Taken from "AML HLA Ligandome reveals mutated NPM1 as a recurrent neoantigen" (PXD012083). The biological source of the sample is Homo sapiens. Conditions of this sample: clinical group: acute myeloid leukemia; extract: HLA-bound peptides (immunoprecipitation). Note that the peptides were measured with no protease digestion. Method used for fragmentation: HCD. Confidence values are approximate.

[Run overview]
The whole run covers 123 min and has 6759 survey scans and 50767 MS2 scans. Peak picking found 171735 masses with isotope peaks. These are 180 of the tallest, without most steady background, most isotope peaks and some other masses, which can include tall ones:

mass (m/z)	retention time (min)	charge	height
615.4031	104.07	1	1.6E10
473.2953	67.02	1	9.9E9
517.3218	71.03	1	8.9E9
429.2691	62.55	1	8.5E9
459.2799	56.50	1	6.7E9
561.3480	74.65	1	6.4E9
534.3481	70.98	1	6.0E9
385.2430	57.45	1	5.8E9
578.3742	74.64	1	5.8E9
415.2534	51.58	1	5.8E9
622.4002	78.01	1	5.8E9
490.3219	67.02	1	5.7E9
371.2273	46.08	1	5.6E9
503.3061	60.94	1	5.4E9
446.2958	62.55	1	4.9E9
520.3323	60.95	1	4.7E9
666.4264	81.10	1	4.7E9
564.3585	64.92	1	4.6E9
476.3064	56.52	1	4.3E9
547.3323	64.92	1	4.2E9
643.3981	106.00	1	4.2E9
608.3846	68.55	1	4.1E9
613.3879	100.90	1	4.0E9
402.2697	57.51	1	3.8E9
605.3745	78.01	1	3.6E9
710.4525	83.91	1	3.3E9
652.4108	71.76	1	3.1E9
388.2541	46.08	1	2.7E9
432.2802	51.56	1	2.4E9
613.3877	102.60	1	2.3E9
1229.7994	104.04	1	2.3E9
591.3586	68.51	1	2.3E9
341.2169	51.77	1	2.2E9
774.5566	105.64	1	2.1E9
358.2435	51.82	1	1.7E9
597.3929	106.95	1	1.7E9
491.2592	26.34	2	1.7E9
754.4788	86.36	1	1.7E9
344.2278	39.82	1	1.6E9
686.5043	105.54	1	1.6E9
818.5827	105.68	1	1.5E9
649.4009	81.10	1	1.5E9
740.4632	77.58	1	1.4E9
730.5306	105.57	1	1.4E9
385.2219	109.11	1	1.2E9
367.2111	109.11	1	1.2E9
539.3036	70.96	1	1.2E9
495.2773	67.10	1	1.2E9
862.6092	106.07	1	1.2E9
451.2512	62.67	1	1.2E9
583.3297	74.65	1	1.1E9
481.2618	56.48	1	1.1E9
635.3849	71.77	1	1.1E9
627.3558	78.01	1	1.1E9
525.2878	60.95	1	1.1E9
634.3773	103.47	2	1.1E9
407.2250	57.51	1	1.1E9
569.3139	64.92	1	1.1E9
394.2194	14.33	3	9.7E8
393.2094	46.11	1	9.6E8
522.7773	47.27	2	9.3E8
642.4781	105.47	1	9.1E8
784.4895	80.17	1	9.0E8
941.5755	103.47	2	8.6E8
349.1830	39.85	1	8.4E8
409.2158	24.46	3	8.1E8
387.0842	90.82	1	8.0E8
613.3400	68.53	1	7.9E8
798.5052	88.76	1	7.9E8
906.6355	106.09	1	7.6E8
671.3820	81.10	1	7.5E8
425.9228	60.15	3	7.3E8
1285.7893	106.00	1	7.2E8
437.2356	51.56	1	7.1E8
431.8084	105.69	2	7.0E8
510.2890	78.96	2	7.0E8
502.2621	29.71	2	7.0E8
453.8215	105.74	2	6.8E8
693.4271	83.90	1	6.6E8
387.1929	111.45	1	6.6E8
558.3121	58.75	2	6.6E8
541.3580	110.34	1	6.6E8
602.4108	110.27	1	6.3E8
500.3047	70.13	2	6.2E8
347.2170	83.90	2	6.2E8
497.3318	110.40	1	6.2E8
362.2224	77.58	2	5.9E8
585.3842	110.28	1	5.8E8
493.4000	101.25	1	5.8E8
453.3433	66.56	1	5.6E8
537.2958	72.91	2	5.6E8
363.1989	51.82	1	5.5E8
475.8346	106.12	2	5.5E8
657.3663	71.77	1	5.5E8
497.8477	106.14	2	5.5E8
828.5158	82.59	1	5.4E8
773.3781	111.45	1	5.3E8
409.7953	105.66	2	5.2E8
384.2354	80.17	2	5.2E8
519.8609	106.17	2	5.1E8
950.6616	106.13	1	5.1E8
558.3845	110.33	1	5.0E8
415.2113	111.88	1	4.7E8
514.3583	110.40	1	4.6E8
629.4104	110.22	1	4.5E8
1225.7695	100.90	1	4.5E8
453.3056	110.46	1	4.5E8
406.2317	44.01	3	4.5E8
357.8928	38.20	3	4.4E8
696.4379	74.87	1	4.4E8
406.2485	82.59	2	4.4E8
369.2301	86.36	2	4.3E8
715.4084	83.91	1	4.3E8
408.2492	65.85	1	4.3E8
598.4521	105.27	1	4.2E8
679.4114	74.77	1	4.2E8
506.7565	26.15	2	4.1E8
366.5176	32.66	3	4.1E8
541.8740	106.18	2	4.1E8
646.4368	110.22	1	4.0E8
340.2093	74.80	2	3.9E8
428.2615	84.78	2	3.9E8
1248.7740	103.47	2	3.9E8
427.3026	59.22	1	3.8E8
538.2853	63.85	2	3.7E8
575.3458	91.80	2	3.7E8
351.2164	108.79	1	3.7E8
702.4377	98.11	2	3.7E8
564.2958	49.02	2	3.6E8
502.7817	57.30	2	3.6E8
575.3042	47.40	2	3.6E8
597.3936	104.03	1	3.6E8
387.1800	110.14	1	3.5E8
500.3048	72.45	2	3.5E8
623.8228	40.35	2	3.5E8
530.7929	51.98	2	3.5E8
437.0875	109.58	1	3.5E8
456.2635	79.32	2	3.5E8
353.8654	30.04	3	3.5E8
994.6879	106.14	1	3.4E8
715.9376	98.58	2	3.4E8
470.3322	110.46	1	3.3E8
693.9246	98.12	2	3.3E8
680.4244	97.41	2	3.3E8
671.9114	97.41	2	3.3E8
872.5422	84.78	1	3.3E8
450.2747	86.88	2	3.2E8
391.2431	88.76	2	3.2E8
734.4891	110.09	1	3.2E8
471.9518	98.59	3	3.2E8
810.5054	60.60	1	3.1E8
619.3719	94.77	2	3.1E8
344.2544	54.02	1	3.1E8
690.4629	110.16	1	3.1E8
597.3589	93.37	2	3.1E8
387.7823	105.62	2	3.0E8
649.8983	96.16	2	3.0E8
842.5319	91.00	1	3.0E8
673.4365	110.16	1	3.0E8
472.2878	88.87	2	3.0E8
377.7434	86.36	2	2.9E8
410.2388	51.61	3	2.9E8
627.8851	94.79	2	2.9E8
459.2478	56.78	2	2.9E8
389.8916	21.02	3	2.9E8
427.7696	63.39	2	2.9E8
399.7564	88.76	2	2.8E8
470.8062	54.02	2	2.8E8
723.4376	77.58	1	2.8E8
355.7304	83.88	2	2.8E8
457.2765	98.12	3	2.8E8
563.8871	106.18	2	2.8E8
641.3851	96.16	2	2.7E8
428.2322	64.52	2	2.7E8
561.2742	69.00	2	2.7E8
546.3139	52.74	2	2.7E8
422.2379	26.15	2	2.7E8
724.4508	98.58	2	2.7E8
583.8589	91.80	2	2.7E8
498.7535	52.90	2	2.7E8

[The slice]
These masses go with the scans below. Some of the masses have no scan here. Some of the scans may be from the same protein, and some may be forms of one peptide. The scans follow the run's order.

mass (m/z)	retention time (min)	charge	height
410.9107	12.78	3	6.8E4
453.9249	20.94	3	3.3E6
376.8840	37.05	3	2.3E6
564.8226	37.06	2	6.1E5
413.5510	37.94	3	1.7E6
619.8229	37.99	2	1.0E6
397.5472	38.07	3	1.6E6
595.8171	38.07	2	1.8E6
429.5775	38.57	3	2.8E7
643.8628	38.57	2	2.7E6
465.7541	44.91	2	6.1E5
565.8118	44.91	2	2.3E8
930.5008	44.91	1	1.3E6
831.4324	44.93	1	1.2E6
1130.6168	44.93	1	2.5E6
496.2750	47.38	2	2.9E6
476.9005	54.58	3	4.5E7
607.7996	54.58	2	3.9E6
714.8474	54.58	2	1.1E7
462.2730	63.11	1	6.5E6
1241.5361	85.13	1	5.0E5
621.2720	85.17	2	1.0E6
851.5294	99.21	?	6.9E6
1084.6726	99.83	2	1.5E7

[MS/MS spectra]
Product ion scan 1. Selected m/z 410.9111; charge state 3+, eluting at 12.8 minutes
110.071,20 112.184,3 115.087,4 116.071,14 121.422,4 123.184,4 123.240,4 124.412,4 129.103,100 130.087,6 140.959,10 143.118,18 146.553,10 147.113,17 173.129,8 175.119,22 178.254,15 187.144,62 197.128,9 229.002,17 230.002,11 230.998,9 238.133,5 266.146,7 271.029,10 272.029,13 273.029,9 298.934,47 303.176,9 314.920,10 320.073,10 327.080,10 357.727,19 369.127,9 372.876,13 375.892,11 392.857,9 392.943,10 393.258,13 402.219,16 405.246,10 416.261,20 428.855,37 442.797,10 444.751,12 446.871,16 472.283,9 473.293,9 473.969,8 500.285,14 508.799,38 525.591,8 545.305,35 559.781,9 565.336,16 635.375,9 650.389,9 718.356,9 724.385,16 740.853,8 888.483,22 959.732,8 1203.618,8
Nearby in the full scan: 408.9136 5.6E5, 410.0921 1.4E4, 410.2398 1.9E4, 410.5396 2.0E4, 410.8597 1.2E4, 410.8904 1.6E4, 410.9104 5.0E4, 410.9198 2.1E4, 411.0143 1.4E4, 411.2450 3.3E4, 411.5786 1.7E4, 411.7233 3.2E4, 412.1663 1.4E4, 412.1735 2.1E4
Ions assigned:
y1 175.119
a2 187.144
b2-H2O 197.128
y2 303.176
y3 416.261
y7++ 444.751
y8-NH3++ 500.285
y8++ 508.799
y4 545.305
y9++ 565.336
y7 888.483
Proposed peptide: TLKNTKEIQR (almost certain)
Protein: Structural maintenance of chromosomes protein 2 (SMC2, O95347)

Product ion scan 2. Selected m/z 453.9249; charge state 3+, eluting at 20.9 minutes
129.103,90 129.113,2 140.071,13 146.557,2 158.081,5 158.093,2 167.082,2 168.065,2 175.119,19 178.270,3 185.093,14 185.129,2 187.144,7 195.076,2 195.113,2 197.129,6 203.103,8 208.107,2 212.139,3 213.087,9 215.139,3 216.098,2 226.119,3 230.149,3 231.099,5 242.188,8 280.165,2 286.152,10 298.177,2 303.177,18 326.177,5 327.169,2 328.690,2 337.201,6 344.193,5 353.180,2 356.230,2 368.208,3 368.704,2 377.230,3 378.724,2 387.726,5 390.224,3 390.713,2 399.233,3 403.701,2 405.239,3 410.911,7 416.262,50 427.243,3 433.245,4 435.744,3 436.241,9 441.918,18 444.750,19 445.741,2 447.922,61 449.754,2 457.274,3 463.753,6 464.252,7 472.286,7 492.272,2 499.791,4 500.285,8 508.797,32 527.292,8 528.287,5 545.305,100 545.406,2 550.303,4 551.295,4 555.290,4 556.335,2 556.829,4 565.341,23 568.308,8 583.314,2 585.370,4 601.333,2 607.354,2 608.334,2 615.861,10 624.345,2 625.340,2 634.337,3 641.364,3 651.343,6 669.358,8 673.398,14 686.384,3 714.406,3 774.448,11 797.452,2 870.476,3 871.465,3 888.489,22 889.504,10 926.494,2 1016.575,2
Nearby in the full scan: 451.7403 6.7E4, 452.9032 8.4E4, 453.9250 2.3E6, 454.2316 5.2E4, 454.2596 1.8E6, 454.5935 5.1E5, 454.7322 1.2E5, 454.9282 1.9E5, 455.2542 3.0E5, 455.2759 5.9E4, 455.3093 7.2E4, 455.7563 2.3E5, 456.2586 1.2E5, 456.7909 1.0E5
Relative to scan 1, this peptide measures about 129.04 Da heavier. Shared peaks include that scan's y1, y2, y3, y4, y7, y7++, y8++ and y9++.
Ions assigned:
imm. R 129.113
y1-NH3 158.093
y1 175.119
int(TL-CO) 187.144
int(TL-H2O) 197.129
a2 203.103
int(TK-H2O) 212.139
b2-H2O 213.087
int(TL) 215.139
int(NT) 216.098
int(TK) 230.149
b2 231.099
int(LK) 242.188
y2-NH3 286.152
y2 303.177
b3-H2O 326.177
y5-NH3++ 328.690
y5++ 337.201
b6++ 344.193
int(LKN) 356.230
y9+++ 377.230
y6-H2O++ 378.724
y6++ 387.726
y3-NH3 399.233
y10+++ 410.911
y3 416.262
y7-H2O++ 435.744
y7-NH3++ 436.241
y7++ 444.750
precursor-H2O+++ 447.922
int(TLKN) 457.274
b8-H2O++ 463.753
b8-NH3++ 464.252
b4 472.286
y8-H2O++ 499.791
y8-NH3++ 500.285
y8++ 508.797
y4-H2O 527.292
y4-NH3 528.287
y4 545.305
y9-H2O++ 556.335
y9-NH3++ 556.829
y9++ 565.341
b5-H2O 568.308
y10-NH3++ 607.354
y10++ 615.861
b6-H2O 669.358
y5 673.398
y6 774.448
b7-H2O 797.452
y7-H2O 870.476
y7-NH3 871.465
y7 888.489
b8-H2O 926.494
y8 1016.575
Proposed peptide: ETLKNTKEIQR (almost certain)
Protein: Structural maintenance of chromosomes protein 2 (SMC2, O95347)

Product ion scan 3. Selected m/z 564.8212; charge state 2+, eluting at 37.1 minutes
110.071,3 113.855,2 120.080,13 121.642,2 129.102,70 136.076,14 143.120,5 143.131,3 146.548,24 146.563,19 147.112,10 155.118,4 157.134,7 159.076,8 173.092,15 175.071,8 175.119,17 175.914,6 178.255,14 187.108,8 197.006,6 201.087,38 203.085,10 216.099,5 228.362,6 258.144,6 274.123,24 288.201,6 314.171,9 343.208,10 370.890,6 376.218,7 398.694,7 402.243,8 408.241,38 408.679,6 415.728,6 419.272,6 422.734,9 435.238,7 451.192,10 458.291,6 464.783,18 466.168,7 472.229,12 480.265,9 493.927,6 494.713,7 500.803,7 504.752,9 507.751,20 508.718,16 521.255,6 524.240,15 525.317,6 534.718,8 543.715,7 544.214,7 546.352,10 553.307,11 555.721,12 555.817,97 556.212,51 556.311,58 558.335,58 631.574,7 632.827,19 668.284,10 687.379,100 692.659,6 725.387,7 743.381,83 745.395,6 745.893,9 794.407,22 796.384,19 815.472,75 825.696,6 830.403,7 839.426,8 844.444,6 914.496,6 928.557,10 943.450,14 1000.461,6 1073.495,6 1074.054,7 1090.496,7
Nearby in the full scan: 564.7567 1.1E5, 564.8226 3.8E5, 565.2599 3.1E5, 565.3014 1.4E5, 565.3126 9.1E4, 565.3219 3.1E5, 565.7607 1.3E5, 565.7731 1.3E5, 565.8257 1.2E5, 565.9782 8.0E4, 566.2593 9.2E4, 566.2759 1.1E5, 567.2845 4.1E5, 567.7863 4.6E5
Ions assigned:
a2 173.092
y1 175.119
b2 201.087
int(KE) 258.144
y2 288.201
b3 314.171
y3 402.243
y7++ 408.241
y8++ 464.783
precursor-H2O++ 555.817
precursor-NH3++ 556.311
y5 558.335
y6 687.379
y7 815.472
y8 928.557
Proposed peptide: EAIKEGVNIR (almost certain)
Protein: Nuclear pore complex protein Nup133 (NUP133, Q8WUM0)

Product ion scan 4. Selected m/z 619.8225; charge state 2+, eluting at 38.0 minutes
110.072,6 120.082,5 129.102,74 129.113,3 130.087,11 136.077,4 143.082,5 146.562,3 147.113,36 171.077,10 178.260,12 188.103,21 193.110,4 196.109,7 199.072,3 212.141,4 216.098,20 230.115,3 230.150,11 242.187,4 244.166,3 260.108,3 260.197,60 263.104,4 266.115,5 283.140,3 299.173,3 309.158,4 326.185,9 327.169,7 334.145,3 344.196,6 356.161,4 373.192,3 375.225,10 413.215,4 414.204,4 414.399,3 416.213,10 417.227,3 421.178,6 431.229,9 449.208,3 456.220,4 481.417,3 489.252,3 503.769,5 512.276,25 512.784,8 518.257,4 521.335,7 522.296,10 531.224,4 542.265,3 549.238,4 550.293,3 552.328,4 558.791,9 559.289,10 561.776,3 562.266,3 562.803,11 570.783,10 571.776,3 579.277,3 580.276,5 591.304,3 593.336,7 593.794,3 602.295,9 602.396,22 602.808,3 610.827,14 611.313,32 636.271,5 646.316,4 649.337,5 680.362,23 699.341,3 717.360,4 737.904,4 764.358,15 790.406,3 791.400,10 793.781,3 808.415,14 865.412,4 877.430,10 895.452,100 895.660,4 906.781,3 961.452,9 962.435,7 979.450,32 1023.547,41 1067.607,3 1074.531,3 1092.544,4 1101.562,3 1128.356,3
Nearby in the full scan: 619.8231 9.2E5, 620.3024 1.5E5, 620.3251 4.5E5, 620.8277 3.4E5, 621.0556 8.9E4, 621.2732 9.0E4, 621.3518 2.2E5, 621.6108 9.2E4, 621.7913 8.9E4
Ions assigned:
imm. F 120.082
y1-H2O 129.102
y1-NH3 130.087
y1 147.113
a2 188.103
b2-NH3 199.072
int(TK-H2O) 212.141
b2 216.098
int(TK) 230.150
y2-H2O 242.187
y2 260.197
int(FD) 263.104
b3-H2O 326.185
b3-NH3 327.169
b3 344.196
y3 375.225
b4-H2O 413.215
b4-NH3 414.204
b4 431.229
y9-NH3++ 503.769
y9++ 512.276
y4 522.296
b5-NH3 542.265
b5 559.289
y10++ 562.803
y5 593.336
precursor-H2O++ 610.827
precursor-NH3++ 611.313
b6 646.316
y6 680.362
b7-H2O 699.341
b7 717.360
y7-H2O 790.406
y7-NH3 791.400
y7 808.415
y8-H2O 877.430
y8 895.452
b9-H2O 961.452
b9-NH3 962.435
b9 979.450
y9 1023.547
b10-H2O 1074.531
b10 1092.544
Proposed peptide: NTKSQSAFDLK (almost certain)
Protein: Structural maintenance of chromosomes protein 2 (SMC2, O95347)

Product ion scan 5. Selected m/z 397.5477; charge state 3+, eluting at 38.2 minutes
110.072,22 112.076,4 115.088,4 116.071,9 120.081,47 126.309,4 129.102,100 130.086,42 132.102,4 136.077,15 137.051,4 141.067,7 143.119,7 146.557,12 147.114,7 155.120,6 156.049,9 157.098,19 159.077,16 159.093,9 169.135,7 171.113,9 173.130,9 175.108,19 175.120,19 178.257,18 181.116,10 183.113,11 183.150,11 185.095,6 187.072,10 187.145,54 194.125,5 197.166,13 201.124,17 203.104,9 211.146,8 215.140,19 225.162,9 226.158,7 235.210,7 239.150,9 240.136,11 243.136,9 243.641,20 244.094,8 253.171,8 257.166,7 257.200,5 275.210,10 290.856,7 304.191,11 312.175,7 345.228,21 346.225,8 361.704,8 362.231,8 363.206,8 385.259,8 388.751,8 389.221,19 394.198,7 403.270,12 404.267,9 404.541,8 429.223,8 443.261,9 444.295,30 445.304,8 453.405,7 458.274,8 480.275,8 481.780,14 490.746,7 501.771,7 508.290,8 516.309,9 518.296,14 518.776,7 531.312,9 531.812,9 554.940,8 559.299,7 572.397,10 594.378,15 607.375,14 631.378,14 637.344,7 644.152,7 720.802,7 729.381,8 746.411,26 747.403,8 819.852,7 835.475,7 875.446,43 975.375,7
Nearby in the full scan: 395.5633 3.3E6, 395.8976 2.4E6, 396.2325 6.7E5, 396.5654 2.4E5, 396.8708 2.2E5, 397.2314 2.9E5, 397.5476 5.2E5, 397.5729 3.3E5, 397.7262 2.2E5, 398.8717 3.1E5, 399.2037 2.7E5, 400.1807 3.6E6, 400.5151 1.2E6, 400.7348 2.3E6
Ions assigned:
y1-H2O 129.102
y1-NH3 130.086
y1 147.114
a2 175.108
b2-H2O 185.095
b2 203.104
y2-H2O 257.200
y2 275.210
y3-H2O 385.259
y3 403.270
y7-H2O++ 429.223
y4 518.296
y5 631.378
y6-NH3 729.381
y6 746.411
y7 875.446
Proposed peptide: TTIEDLDQKK (almost certain)
Protein: Structural maintenance of chromosomes protein 2 (SMC2, O95347)

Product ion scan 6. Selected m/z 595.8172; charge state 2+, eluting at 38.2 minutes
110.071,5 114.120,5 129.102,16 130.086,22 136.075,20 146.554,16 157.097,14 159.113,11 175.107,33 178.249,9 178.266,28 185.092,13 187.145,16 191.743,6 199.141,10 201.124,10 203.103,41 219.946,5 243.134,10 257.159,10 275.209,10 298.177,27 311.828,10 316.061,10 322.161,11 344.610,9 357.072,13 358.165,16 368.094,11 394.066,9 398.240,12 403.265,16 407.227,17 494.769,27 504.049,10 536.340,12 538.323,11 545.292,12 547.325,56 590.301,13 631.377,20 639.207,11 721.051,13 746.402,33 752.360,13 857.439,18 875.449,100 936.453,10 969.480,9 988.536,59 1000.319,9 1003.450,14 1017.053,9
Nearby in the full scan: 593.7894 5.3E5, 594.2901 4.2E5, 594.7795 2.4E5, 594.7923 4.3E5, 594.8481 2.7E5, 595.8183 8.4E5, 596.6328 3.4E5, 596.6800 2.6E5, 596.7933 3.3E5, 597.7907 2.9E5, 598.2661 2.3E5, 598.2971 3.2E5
Same neutral mass as scan 5, in a different charge state and at about the same time. The peaks in common include scan 5's b2, y2, y3, y5, y6 and y7.
Ions assigned:
y1-H2O 129.102
y1-NH3 130.086
a2 175.107
b2-H2O 185.092
b2 203.103
int(IE) 243.134
int(QK) 257.159
y2 275.209
b3-H2O 298.177
y3 403.265
y8++ 494.769
y9++ 545.292
y5 631.377
y6 746.402
y7-H2O 857.439
y7 875.449
y8 988.536
Proposed peptide: TTIEDLDQKK (almost certain)
Protein: Structural maintenance of chromosomes protein 2 (SMC2, O95347)

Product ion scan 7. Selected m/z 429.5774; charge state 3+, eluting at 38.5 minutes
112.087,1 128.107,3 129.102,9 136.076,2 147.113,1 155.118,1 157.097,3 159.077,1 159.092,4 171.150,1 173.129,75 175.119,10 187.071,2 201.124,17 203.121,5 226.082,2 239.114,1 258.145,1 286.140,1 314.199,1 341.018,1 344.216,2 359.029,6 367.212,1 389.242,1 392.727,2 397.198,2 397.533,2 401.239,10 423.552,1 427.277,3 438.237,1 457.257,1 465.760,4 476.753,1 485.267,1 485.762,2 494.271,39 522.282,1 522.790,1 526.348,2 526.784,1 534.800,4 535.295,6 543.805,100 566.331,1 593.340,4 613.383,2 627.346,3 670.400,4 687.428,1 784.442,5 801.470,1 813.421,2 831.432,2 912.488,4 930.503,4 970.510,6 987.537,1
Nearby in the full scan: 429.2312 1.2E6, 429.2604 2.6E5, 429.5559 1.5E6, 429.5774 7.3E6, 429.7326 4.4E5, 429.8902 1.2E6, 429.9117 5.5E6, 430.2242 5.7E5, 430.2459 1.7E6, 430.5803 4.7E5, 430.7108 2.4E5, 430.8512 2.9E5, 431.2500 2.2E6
Ions assigned:
imm. R-NH3 112.087
int(VG-CO) 129.102
int(VG) 157.097
int(GE-CO) 159.077
a2 173.129
y1 175.119
int(GE) 187.071
b2 201.124
int(VGE) 286.140
y6++ 344.216
y7-NH3++ 392.727
y7++ 401.239
y3-NH3 427.277
y8++ 465.760
y9-H2O++ 485.267
y9-NH3++ 485.762
y9++ 494.271
y4-NH3 526.348
y10-H2O++ 534.800
y10-NH3++ 535.295
y10++ 543.805
y11++ 593.340
y5-NH3 613.383
y6-NH3 670.400
y6 687.428
y7-NH3 784.442
y7 801.470
y9-NH3 970.510
y9 987.537
Proposed peptide: TVVGENGSVLRR (almost certain)
Protein: Inner centromere protein (INCENP, Q9NQS7)

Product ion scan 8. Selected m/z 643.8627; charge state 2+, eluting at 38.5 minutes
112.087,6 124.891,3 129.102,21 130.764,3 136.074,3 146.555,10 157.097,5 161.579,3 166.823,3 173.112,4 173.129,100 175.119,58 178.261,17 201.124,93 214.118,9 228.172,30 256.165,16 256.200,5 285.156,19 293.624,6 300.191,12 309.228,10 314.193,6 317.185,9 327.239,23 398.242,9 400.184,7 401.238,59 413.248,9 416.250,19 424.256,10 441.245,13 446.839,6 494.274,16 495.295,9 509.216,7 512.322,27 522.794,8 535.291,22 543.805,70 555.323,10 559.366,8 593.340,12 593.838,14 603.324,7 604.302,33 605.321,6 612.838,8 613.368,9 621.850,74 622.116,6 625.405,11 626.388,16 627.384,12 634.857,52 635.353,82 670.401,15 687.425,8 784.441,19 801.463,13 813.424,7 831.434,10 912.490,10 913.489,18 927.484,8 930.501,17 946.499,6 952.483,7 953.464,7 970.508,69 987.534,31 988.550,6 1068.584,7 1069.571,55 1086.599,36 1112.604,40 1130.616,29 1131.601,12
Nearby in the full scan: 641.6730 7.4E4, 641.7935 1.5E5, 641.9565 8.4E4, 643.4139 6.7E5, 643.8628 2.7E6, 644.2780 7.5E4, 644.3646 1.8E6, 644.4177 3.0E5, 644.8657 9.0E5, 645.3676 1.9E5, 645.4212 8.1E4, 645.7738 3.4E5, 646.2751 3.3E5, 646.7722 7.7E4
Same neutral mass as scan 7, at another charge and at about the same time. The peaks in common include that scan's y1, y6, y7, y7++, y9, y9++, y10++ and y11++.
Ions assigned:
imm. R-NH3 112.087
int(VG-CO) 129.102
int(VG) 157.097
a2 173.129
y1 175.119
b2 201.124
int(VVG) 256.165
b3 300.191
y2-NH3 314.193
int(VGEN) 400.184
y7++ 401.238
y9++ 494.274
y10-NH3++ 535.291
y10++ 543.805
y11++ 593.340
y11++ 13C 593.838
precursor-H2O++ 634.857
precursor-NH3++ 635.353
y6-NH3 670.401
y6 687.425
y7-NH3 784.441
y7 801.463
y8-NH3 913.489
y8 930.501
y9-NH3 970.508
y9 987.534
y10-H2O 1068.584
y10-NH3 1069.571
y10 1086.599
b11 1112.604
Proposed peptide: TVVGENGSVLRR (almost certain)
Protein: Inner centromere protein (INCENP, Q9NQS7)

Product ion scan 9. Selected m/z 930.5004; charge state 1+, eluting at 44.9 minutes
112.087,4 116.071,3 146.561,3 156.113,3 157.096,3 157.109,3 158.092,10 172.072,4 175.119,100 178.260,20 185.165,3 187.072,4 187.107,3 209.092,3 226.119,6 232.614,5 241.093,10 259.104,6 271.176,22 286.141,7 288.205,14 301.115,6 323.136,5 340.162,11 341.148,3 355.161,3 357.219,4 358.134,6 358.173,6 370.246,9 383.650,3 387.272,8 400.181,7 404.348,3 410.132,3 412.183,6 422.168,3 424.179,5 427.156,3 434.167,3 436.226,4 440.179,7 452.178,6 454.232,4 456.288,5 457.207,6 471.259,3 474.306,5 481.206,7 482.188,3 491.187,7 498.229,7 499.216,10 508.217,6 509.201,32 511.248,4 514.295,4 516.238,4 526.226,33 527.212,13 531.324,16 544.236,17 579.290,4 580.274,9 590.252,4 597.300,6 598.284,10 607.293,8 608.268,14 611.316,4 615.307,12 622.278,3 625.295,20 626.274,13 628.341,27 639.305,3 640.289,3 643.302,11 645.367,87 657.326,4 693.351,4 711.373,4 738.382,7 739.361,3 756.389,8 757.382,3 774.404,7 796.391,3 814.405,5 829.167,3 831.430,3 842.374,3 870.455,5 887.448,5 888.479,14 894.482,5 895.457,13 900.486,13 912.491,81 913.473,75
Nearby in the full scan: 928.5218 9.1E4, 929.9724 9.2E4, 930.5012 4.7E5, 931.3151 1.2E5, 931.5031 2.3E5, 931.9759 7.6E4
Ions assigned:
imm. R-NH3 112.087
b2 157.096
y1-H2O 157.109
int(NG) 172.072
y1 175.119
int(GE) 187.072
int(SV) 187.107
int(NGS-H2O) 241.093
int(NGS) 259.104
b3 286.141
y2 288.205
int(GEN) 301.115
int(GENG) 358.134
int(NGSV) 358.173
y3 387.272
b4 400.181
b5-NH3 440.179
y4-H2O 456.288
b5 457.207
y4 474.306
y5-NH3 514.295
a6 516.238
b6-H2O 526.226
b6-NH3 527.212
y5 531.324
b6 544.236
a7 615.307
b7-H2O 625.295
b7-NH3 626.274
y6-NH3 628.341
b7 643.302
y6 645.367
b8-H2O 738.382
b8-NH3 739.361
b8 756.389
y7-NH3 757.382
y7 774.404
y8-NH3 814.405
y8 831.430
precursor-H2O 912.491
precursor-NH3 913.473
Proposed peptide: VGENGSVLR (almost certain)
Protein: Inner centromere protein (INCENP, Q9NQS7)

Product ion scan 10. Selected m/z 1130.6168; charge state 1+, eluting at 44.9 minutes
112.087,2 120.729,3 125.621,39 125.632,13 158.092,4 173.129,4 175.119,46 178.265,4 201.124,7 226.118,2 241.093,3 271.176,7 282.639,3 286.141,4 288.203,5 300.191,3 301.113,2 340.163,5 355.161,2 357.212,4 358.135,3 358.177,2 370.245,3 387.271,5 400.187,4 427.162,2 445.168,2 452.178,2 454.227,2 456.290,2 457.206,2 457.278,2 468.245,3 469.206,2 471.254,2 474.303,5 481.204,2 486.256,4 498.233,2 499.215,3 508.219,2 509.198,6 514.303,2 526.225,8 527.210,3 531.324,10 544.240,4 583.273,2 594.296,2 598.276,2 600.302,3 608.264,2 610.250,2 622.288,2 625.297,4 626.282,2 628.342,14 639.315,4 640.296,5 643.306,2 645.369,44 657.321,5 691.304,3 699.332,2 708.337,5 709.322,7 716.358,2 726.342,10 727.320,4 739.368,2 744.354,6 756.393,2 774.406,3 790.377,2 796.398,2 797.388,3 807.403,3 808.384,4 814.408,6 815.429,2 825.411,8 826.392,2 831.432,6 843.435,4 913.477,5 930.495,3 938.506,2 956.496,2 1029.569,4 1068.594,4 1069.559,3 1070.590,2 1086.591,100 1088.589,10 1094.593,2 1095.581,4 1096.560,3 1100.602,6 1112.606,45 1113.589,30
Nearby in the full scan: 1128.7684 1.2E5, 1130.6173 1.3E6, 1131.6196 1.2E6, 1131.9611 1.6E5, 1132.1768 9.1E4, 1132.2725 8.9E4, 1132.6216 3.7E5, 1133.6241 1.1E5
Relative to scan 7, the neutral mass is about 156.10 Da lighter. The peaks in common include scan 7's b2 and y1. Moved by the same mass: that scan's y6 to 531.324 (y5 here), y7 to 645.369 (y6 here), y9 to 831.432 (y8 here).
Ions assigned:
imm. R-NH3 112.087
a2 173.129
y1 175.119
b2 201.124
int(VGE) 286.141
y2 288.203
b3 300.191
int(GEN) 301.113
b4 357.212
int(GENG) 358.135
y3 387.271
y4-H2O 456.290
b5-H2O 468.245
y4 474.303
b5 486.256
y5-NH3 514.303
y5 531.324
b6-NH3 583.273
b6 600.302
y6-NH3 628.342
b7-H2O 639.315
b7-NH3 640.296
y6 645.369
b7 657.321
a8 716.358
b8-H2O 726.342
b8-NH3 727.320
b8 744.354
y7-H2O 756.393
y7 774.406
y8-NH3 814.408
b9-H2O 825.411
b9-NH3 826.392
y8 831.432
y9-NH3 913.477
y9 930.495
b10 956.496
y10 1029.569
precursor-H2O 1112.606
precursor-NH3 1113.589
Proposed peptide: TVVGENGSVLR (almost certain)
Protein: Inner centromere protein (INCENP, Q9NQS7)

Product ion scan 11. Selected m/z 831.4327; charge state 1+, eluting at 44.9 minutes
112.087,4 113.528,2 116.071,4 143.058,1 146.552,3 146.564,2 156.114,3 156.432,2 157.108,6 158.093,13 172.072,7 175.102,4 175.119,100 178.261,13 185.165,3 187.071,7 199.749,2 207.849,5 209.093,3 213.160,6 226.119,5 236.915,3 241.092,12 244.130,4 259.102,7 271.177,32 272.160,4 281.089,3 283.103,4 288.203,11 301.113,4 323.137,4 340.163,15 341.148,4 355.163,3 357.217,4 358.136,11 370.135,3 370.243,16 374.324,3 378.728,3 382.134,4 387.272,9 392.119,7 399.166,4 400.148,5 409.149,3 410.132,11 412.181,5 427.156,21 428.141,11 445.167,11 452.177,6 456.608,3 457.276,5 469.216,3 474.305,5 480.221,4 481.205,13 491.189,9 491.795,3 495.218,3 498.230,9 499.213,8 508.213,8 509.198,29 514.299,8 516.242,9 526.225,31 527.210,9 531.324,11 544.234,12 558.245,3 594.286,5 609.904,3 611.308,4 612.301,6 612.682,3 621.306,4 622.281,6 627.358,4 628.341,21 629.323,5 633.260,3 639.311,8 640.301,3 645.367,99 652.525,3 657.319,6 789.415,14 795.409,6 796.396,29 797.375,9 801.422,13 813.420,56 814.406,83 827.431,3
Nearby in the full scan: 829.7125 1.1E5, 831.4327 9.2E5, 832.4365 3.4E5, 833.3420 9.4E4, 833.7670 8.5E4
Relative to scan 9, the neutral mass is about 99.07 Da lighter. Recurring here: that scan's y1, y2, y3, y4, y5 and y6. Shifted by that mass: scan 9's b3 to 187.071 (b2 here), b4 to 301.113 (b3 here), b5 to 358.136 (b4 here), b6 to 445.167 (b5 here), b7 to 544.234 (b6 here).
Ions assigned:
imm. R-NH3 112.087
y1-H2O 157.108
int(NG) 172.072
y1 175.119
int(VL-CO) 185.165
b2 187.071
int(VL) 213.160
int(GSV-H2O) 226.119
int(NGS-H2O) 241.092
int(GSV) 244.130
int(NGS) 259.102
y2 288.203
b3 301.113
b4 358.136
y3 387.272
b5-H2O 427.156
b5-NH3 428.141
b5 445.167
y4-NH3 457.276
y4 474.305
y5-NH3 514.299
a6 516.242
b6-H2O 526.225
b6-NH3 527.210
y5 531.324
b6 544.234
y6-H2O 627.358
y6-NH3 628.341
a7 629.323
b7-H2O 639.311
y6 645.367
b7 657.319
precursor-H2O 813.420
precursor-NH3 814.406
Proposed peptide: GENGSVLR (almost certain)
Protein: Inner centromere protein (INCENP, Q9NQS7)

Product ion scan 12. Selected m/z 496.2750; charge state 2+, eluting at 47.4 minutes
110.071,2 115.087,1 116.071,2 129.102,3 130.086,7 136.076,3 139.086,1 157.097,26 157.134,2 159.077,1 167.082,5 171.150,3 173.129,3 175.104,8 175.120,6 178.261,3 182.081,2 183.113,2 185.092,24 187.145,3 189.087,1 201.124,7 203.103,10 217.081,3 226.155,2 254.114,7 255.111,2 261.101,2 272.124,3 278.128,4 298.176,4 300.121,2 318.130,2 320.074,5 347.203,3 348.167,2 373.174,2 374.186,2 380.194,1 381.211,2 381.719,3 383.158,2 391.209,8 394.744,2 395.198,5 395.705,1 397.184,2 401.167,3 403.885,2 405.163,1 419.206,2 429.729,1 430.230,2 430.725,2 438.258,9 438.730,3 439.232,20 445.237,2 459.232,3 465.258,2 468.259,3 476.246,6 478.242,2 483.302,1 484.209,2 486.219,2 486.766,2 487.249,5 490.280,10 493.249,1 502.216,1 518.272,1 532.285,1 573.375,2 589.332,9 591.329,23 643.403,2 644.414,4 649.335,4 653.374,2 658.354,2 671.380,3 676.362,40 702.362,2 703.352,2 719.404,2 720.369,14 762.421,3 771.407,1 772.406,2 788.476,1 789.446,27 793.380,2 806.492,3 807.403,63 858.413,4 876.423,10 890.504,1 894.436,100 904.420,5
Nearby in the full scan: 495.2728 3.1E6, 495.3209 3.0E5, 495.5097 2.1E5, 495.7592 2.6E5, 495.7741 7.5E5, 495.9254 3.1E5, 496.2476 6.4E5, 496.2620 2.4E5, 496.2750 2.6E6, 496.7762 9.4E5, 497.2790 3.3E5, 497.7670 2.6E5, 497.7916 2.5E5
Ions assigned:
y1 175.120
b2-H2O 185.092
b2 203.103
b3-H2O 298.176
y3 347.203
y4 476.246
y5 589.332
y6-H2O 658.354
y6 676.362
y7 789.446
y8 890.504
Proposed peptide: TTISLETAR (almost certain)
Protein: Uncharacterized protein C1orf54 (C1orf54, Q8WWF1)

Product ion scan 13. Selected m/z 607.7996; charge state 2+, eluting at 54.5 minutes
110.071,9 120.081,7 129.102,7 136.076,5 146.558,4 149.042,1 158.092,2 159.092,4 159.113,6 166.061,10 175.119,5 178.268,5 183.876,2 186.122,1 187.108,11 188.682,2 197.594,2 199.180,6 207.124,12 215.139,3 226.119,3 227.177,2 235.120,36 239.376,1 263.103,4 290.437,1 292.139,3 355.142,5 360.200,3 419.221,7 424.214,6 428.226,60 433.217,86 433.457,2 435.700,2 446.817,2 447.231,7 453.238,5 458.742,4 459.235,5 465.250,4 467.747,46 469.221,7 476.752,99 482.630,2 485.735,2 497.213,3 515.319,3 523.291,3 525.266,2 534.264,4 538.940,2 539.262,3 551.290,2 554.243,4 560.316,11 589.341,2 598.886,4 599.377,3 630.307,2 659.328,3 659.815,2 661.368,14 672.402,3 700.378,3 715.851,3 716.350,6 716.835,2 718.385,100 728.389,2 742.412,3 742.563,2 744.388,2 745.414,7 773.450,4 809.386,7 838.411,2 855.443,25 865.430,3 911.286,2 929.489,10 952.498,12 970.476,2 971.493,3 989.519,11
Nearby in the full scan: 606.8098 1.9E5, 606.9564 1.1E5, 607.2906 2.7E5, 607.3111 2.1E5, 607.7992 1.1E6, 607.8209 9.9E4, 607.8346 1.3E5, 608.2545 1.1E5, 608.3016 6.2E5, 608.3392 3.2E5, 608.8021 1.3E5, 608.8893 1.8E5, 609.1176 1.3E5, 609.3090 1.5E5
Ions assigned:
imm. H 110.071
imm. F 120.081
y1-NH3 158.092
y1 175.119
int(PH-CO) 207.124
int(TL) 215.139
int(PH) 235.120
b2 263.103
int(PHG) 292.139
y4 360.200
y9-H2O++ 419.221
y9++ 428.226
y5 447.231
y10-H2O++ 467.747
a4 469.221
y10++ 476.752
b4 497.213
y11-H2O++ 525.266
y11++ 534.264
y6 560.316
y7 661.368
y8-H2O 700.378
y8 718.385
y9-NH3 838.411
y9 855.443
y10 952.498
Proposed peptide: FDPHGTLSGGAR (almost certain)
Protein: Structural maintenance of chromosomes protein 2 (SMC2, O95347)

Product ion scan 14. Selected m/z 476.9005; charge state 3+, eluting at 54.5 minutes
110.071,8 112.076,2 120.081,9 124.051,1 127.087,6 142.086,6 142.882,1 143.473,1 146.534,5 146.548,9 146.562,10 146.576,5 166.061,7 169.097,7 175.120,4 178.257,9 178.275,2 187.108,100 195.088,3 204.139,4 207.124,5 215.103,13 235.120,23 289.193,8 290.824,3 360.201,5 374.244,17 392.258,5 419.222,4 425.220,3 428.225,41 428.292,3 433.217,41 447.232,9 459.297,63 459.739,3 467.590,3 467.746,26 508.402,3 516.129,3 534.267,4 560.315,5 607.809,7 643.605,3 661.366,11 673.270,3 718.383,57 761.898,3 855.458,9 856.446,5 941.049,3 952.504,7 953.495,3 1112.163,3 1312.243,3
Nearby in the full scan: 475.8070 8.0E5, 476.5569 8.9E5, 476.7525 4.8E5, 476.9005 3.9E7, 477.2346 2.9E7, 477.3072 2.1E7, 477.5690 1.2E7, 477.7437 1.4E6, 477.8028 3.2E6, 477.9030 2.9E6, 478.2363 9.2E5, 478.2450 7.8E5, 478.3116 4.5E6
Compared with scan 13, the neutral mass is about 214.10 Da heavier. Recurring here: scan 13's y5, y6, y7, y8, y9, y9++, y10 and y11++.
Ions assigned:
imm. H 110.071
imm. F 120.081
y1 175.120
a2 187.108
int(HG) 195.088
int(PH-CO) 207.124
b2 215.103
int(PH) 235.120
y4 360.201
y9-H2O++ 419.222
y9++ 428.225
y5 447.232
y10-H2O++ 467.746
y11++ 534.267
y6 560.315
y12++ 607.809
y7 661.366
y8 718.383
y9 855.458
y10 952.504
Proposed peptide: DVFDPHGTLSGGAR (almost certain)
Protein: Structural maintenance of chromosomes protein 2 (SMC2, O95347)

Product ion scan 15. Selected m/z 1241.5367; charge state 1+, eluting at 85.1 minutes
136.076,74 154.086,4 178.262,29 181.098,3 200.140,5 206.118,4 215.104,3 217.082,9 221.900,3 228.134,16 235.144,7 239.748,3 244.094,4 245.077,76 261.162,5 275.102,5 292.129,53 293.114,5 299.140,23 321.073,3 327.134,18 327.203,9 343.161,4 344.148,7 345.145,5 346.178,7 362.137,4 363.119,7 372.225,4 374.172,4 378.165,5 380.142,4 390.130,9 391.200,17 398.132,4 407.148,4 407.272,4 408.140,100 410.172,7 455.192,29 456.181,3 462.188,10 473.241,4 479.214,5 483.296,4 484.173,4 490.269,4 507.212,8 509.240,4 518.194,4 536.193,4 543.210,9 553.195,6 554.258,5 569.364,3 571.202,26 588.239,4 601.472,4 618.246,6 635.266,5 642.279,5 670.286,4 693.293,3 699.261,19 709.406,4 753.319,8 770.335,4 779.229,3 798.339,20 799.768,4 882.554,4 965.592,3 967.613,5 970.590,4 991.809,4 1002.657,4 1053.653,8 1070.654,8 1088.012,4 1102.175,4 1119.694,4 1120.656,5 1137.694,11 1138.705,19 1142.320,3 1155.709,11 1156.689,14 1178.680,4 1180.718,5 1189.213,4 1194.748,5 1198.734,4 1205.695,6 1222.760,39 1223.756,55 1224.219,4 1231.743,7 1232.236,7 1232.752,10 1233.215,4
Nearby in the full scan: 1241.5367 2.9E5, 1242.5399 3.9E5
Ions assigned:
imm. Y 136.076
a2 217.082
b2 245.077
y2-H2O 327.134
int(QVV) 327.203
y2 345.145
a3 380.142
int(YQV) 391.200
b3 408.140
int(YYQ) 455.192
int(YQVV) 490.269
a4 543.210
b4-H2O 553.195
int(YYQV) 554.258
b4 571.202
b5 699.261
a6 770.335
b6 798.339
Proposed peptide: DEYYQVVYY (almost certain)
Protein: Uncharacterized protein C1orf54 (C1orf54, Q8WWF1)

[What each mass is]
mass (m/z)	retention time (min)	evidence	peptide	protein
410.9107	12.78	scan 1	TLKNTKEIQR	SMC2
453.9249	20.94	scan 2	ETLKNTKEIQR	SMC2
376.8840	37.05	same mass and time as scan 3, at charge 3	EAIKEGVNIR	NUP133
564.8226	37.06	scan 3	EAIKEGVNIR	NUP133
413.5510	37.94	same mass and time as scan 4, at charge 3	NTKSQSAFDLK	SMC2
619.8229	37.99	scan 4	NTKSQSAFDLK	SMC2
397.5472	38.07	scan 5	TTIEDLDQKK	SMC2
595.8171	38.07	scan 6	TTIEDLDQKK	SMC2
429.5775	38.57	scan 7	TVVGENGSVLRR	INCENP
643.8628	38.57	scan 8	TVVGENGSVLRR	INCENP
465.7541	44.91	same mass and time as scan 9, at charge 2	VGENGSVLR	INCENP
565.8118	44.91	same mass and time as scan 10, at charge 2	TVVGENGSVLR	INCENP
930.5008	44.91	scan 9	VGENGSVLR	INCENP
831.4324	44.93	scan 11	GENGSVLR	INCENP
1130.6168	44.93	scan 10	TVVGENGSVLR	INCENP
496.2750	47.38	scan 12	TTISLETAR	C1orf54
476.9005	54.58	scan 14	DVFDPHGTLSGGAR	SMC2
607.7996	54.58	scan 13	FDPHGTLSGGAR	SMC2
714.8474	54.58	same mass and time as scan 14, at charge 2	DVFDPHGTLSGGAR	SMC2
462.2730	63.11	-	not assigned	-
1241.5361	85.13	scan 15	DEYYQVVYY	C1orf54
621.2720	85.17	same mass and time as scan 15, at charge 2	DEYYQVVYY	C1orf54
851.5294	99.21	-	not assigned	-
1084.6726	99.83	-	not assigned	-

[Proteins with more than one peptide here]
- Scans 1, 2, 4, 5, 6, 13 and 14: 6 peptides of Structural maintenance of chromosomes protein 2 (SMC2, O95347). These scans cover residues 310-320, 655-668, 757-767 and 1017-1026 of its 1197 residues.
- Scans 7, 8, 9, 10 and 11: 4 peptides of Inner centromere protein (INCENP, Q9NQS7). These scans cover residues 112-123 of its 918 residues.
- Scans 12 and 15: 2 peptides of Uncharacterized protein C1orf54 (C1orf54, Q8WWF1). These scans cover residues 28-36 and 76-84 of its 131 residues.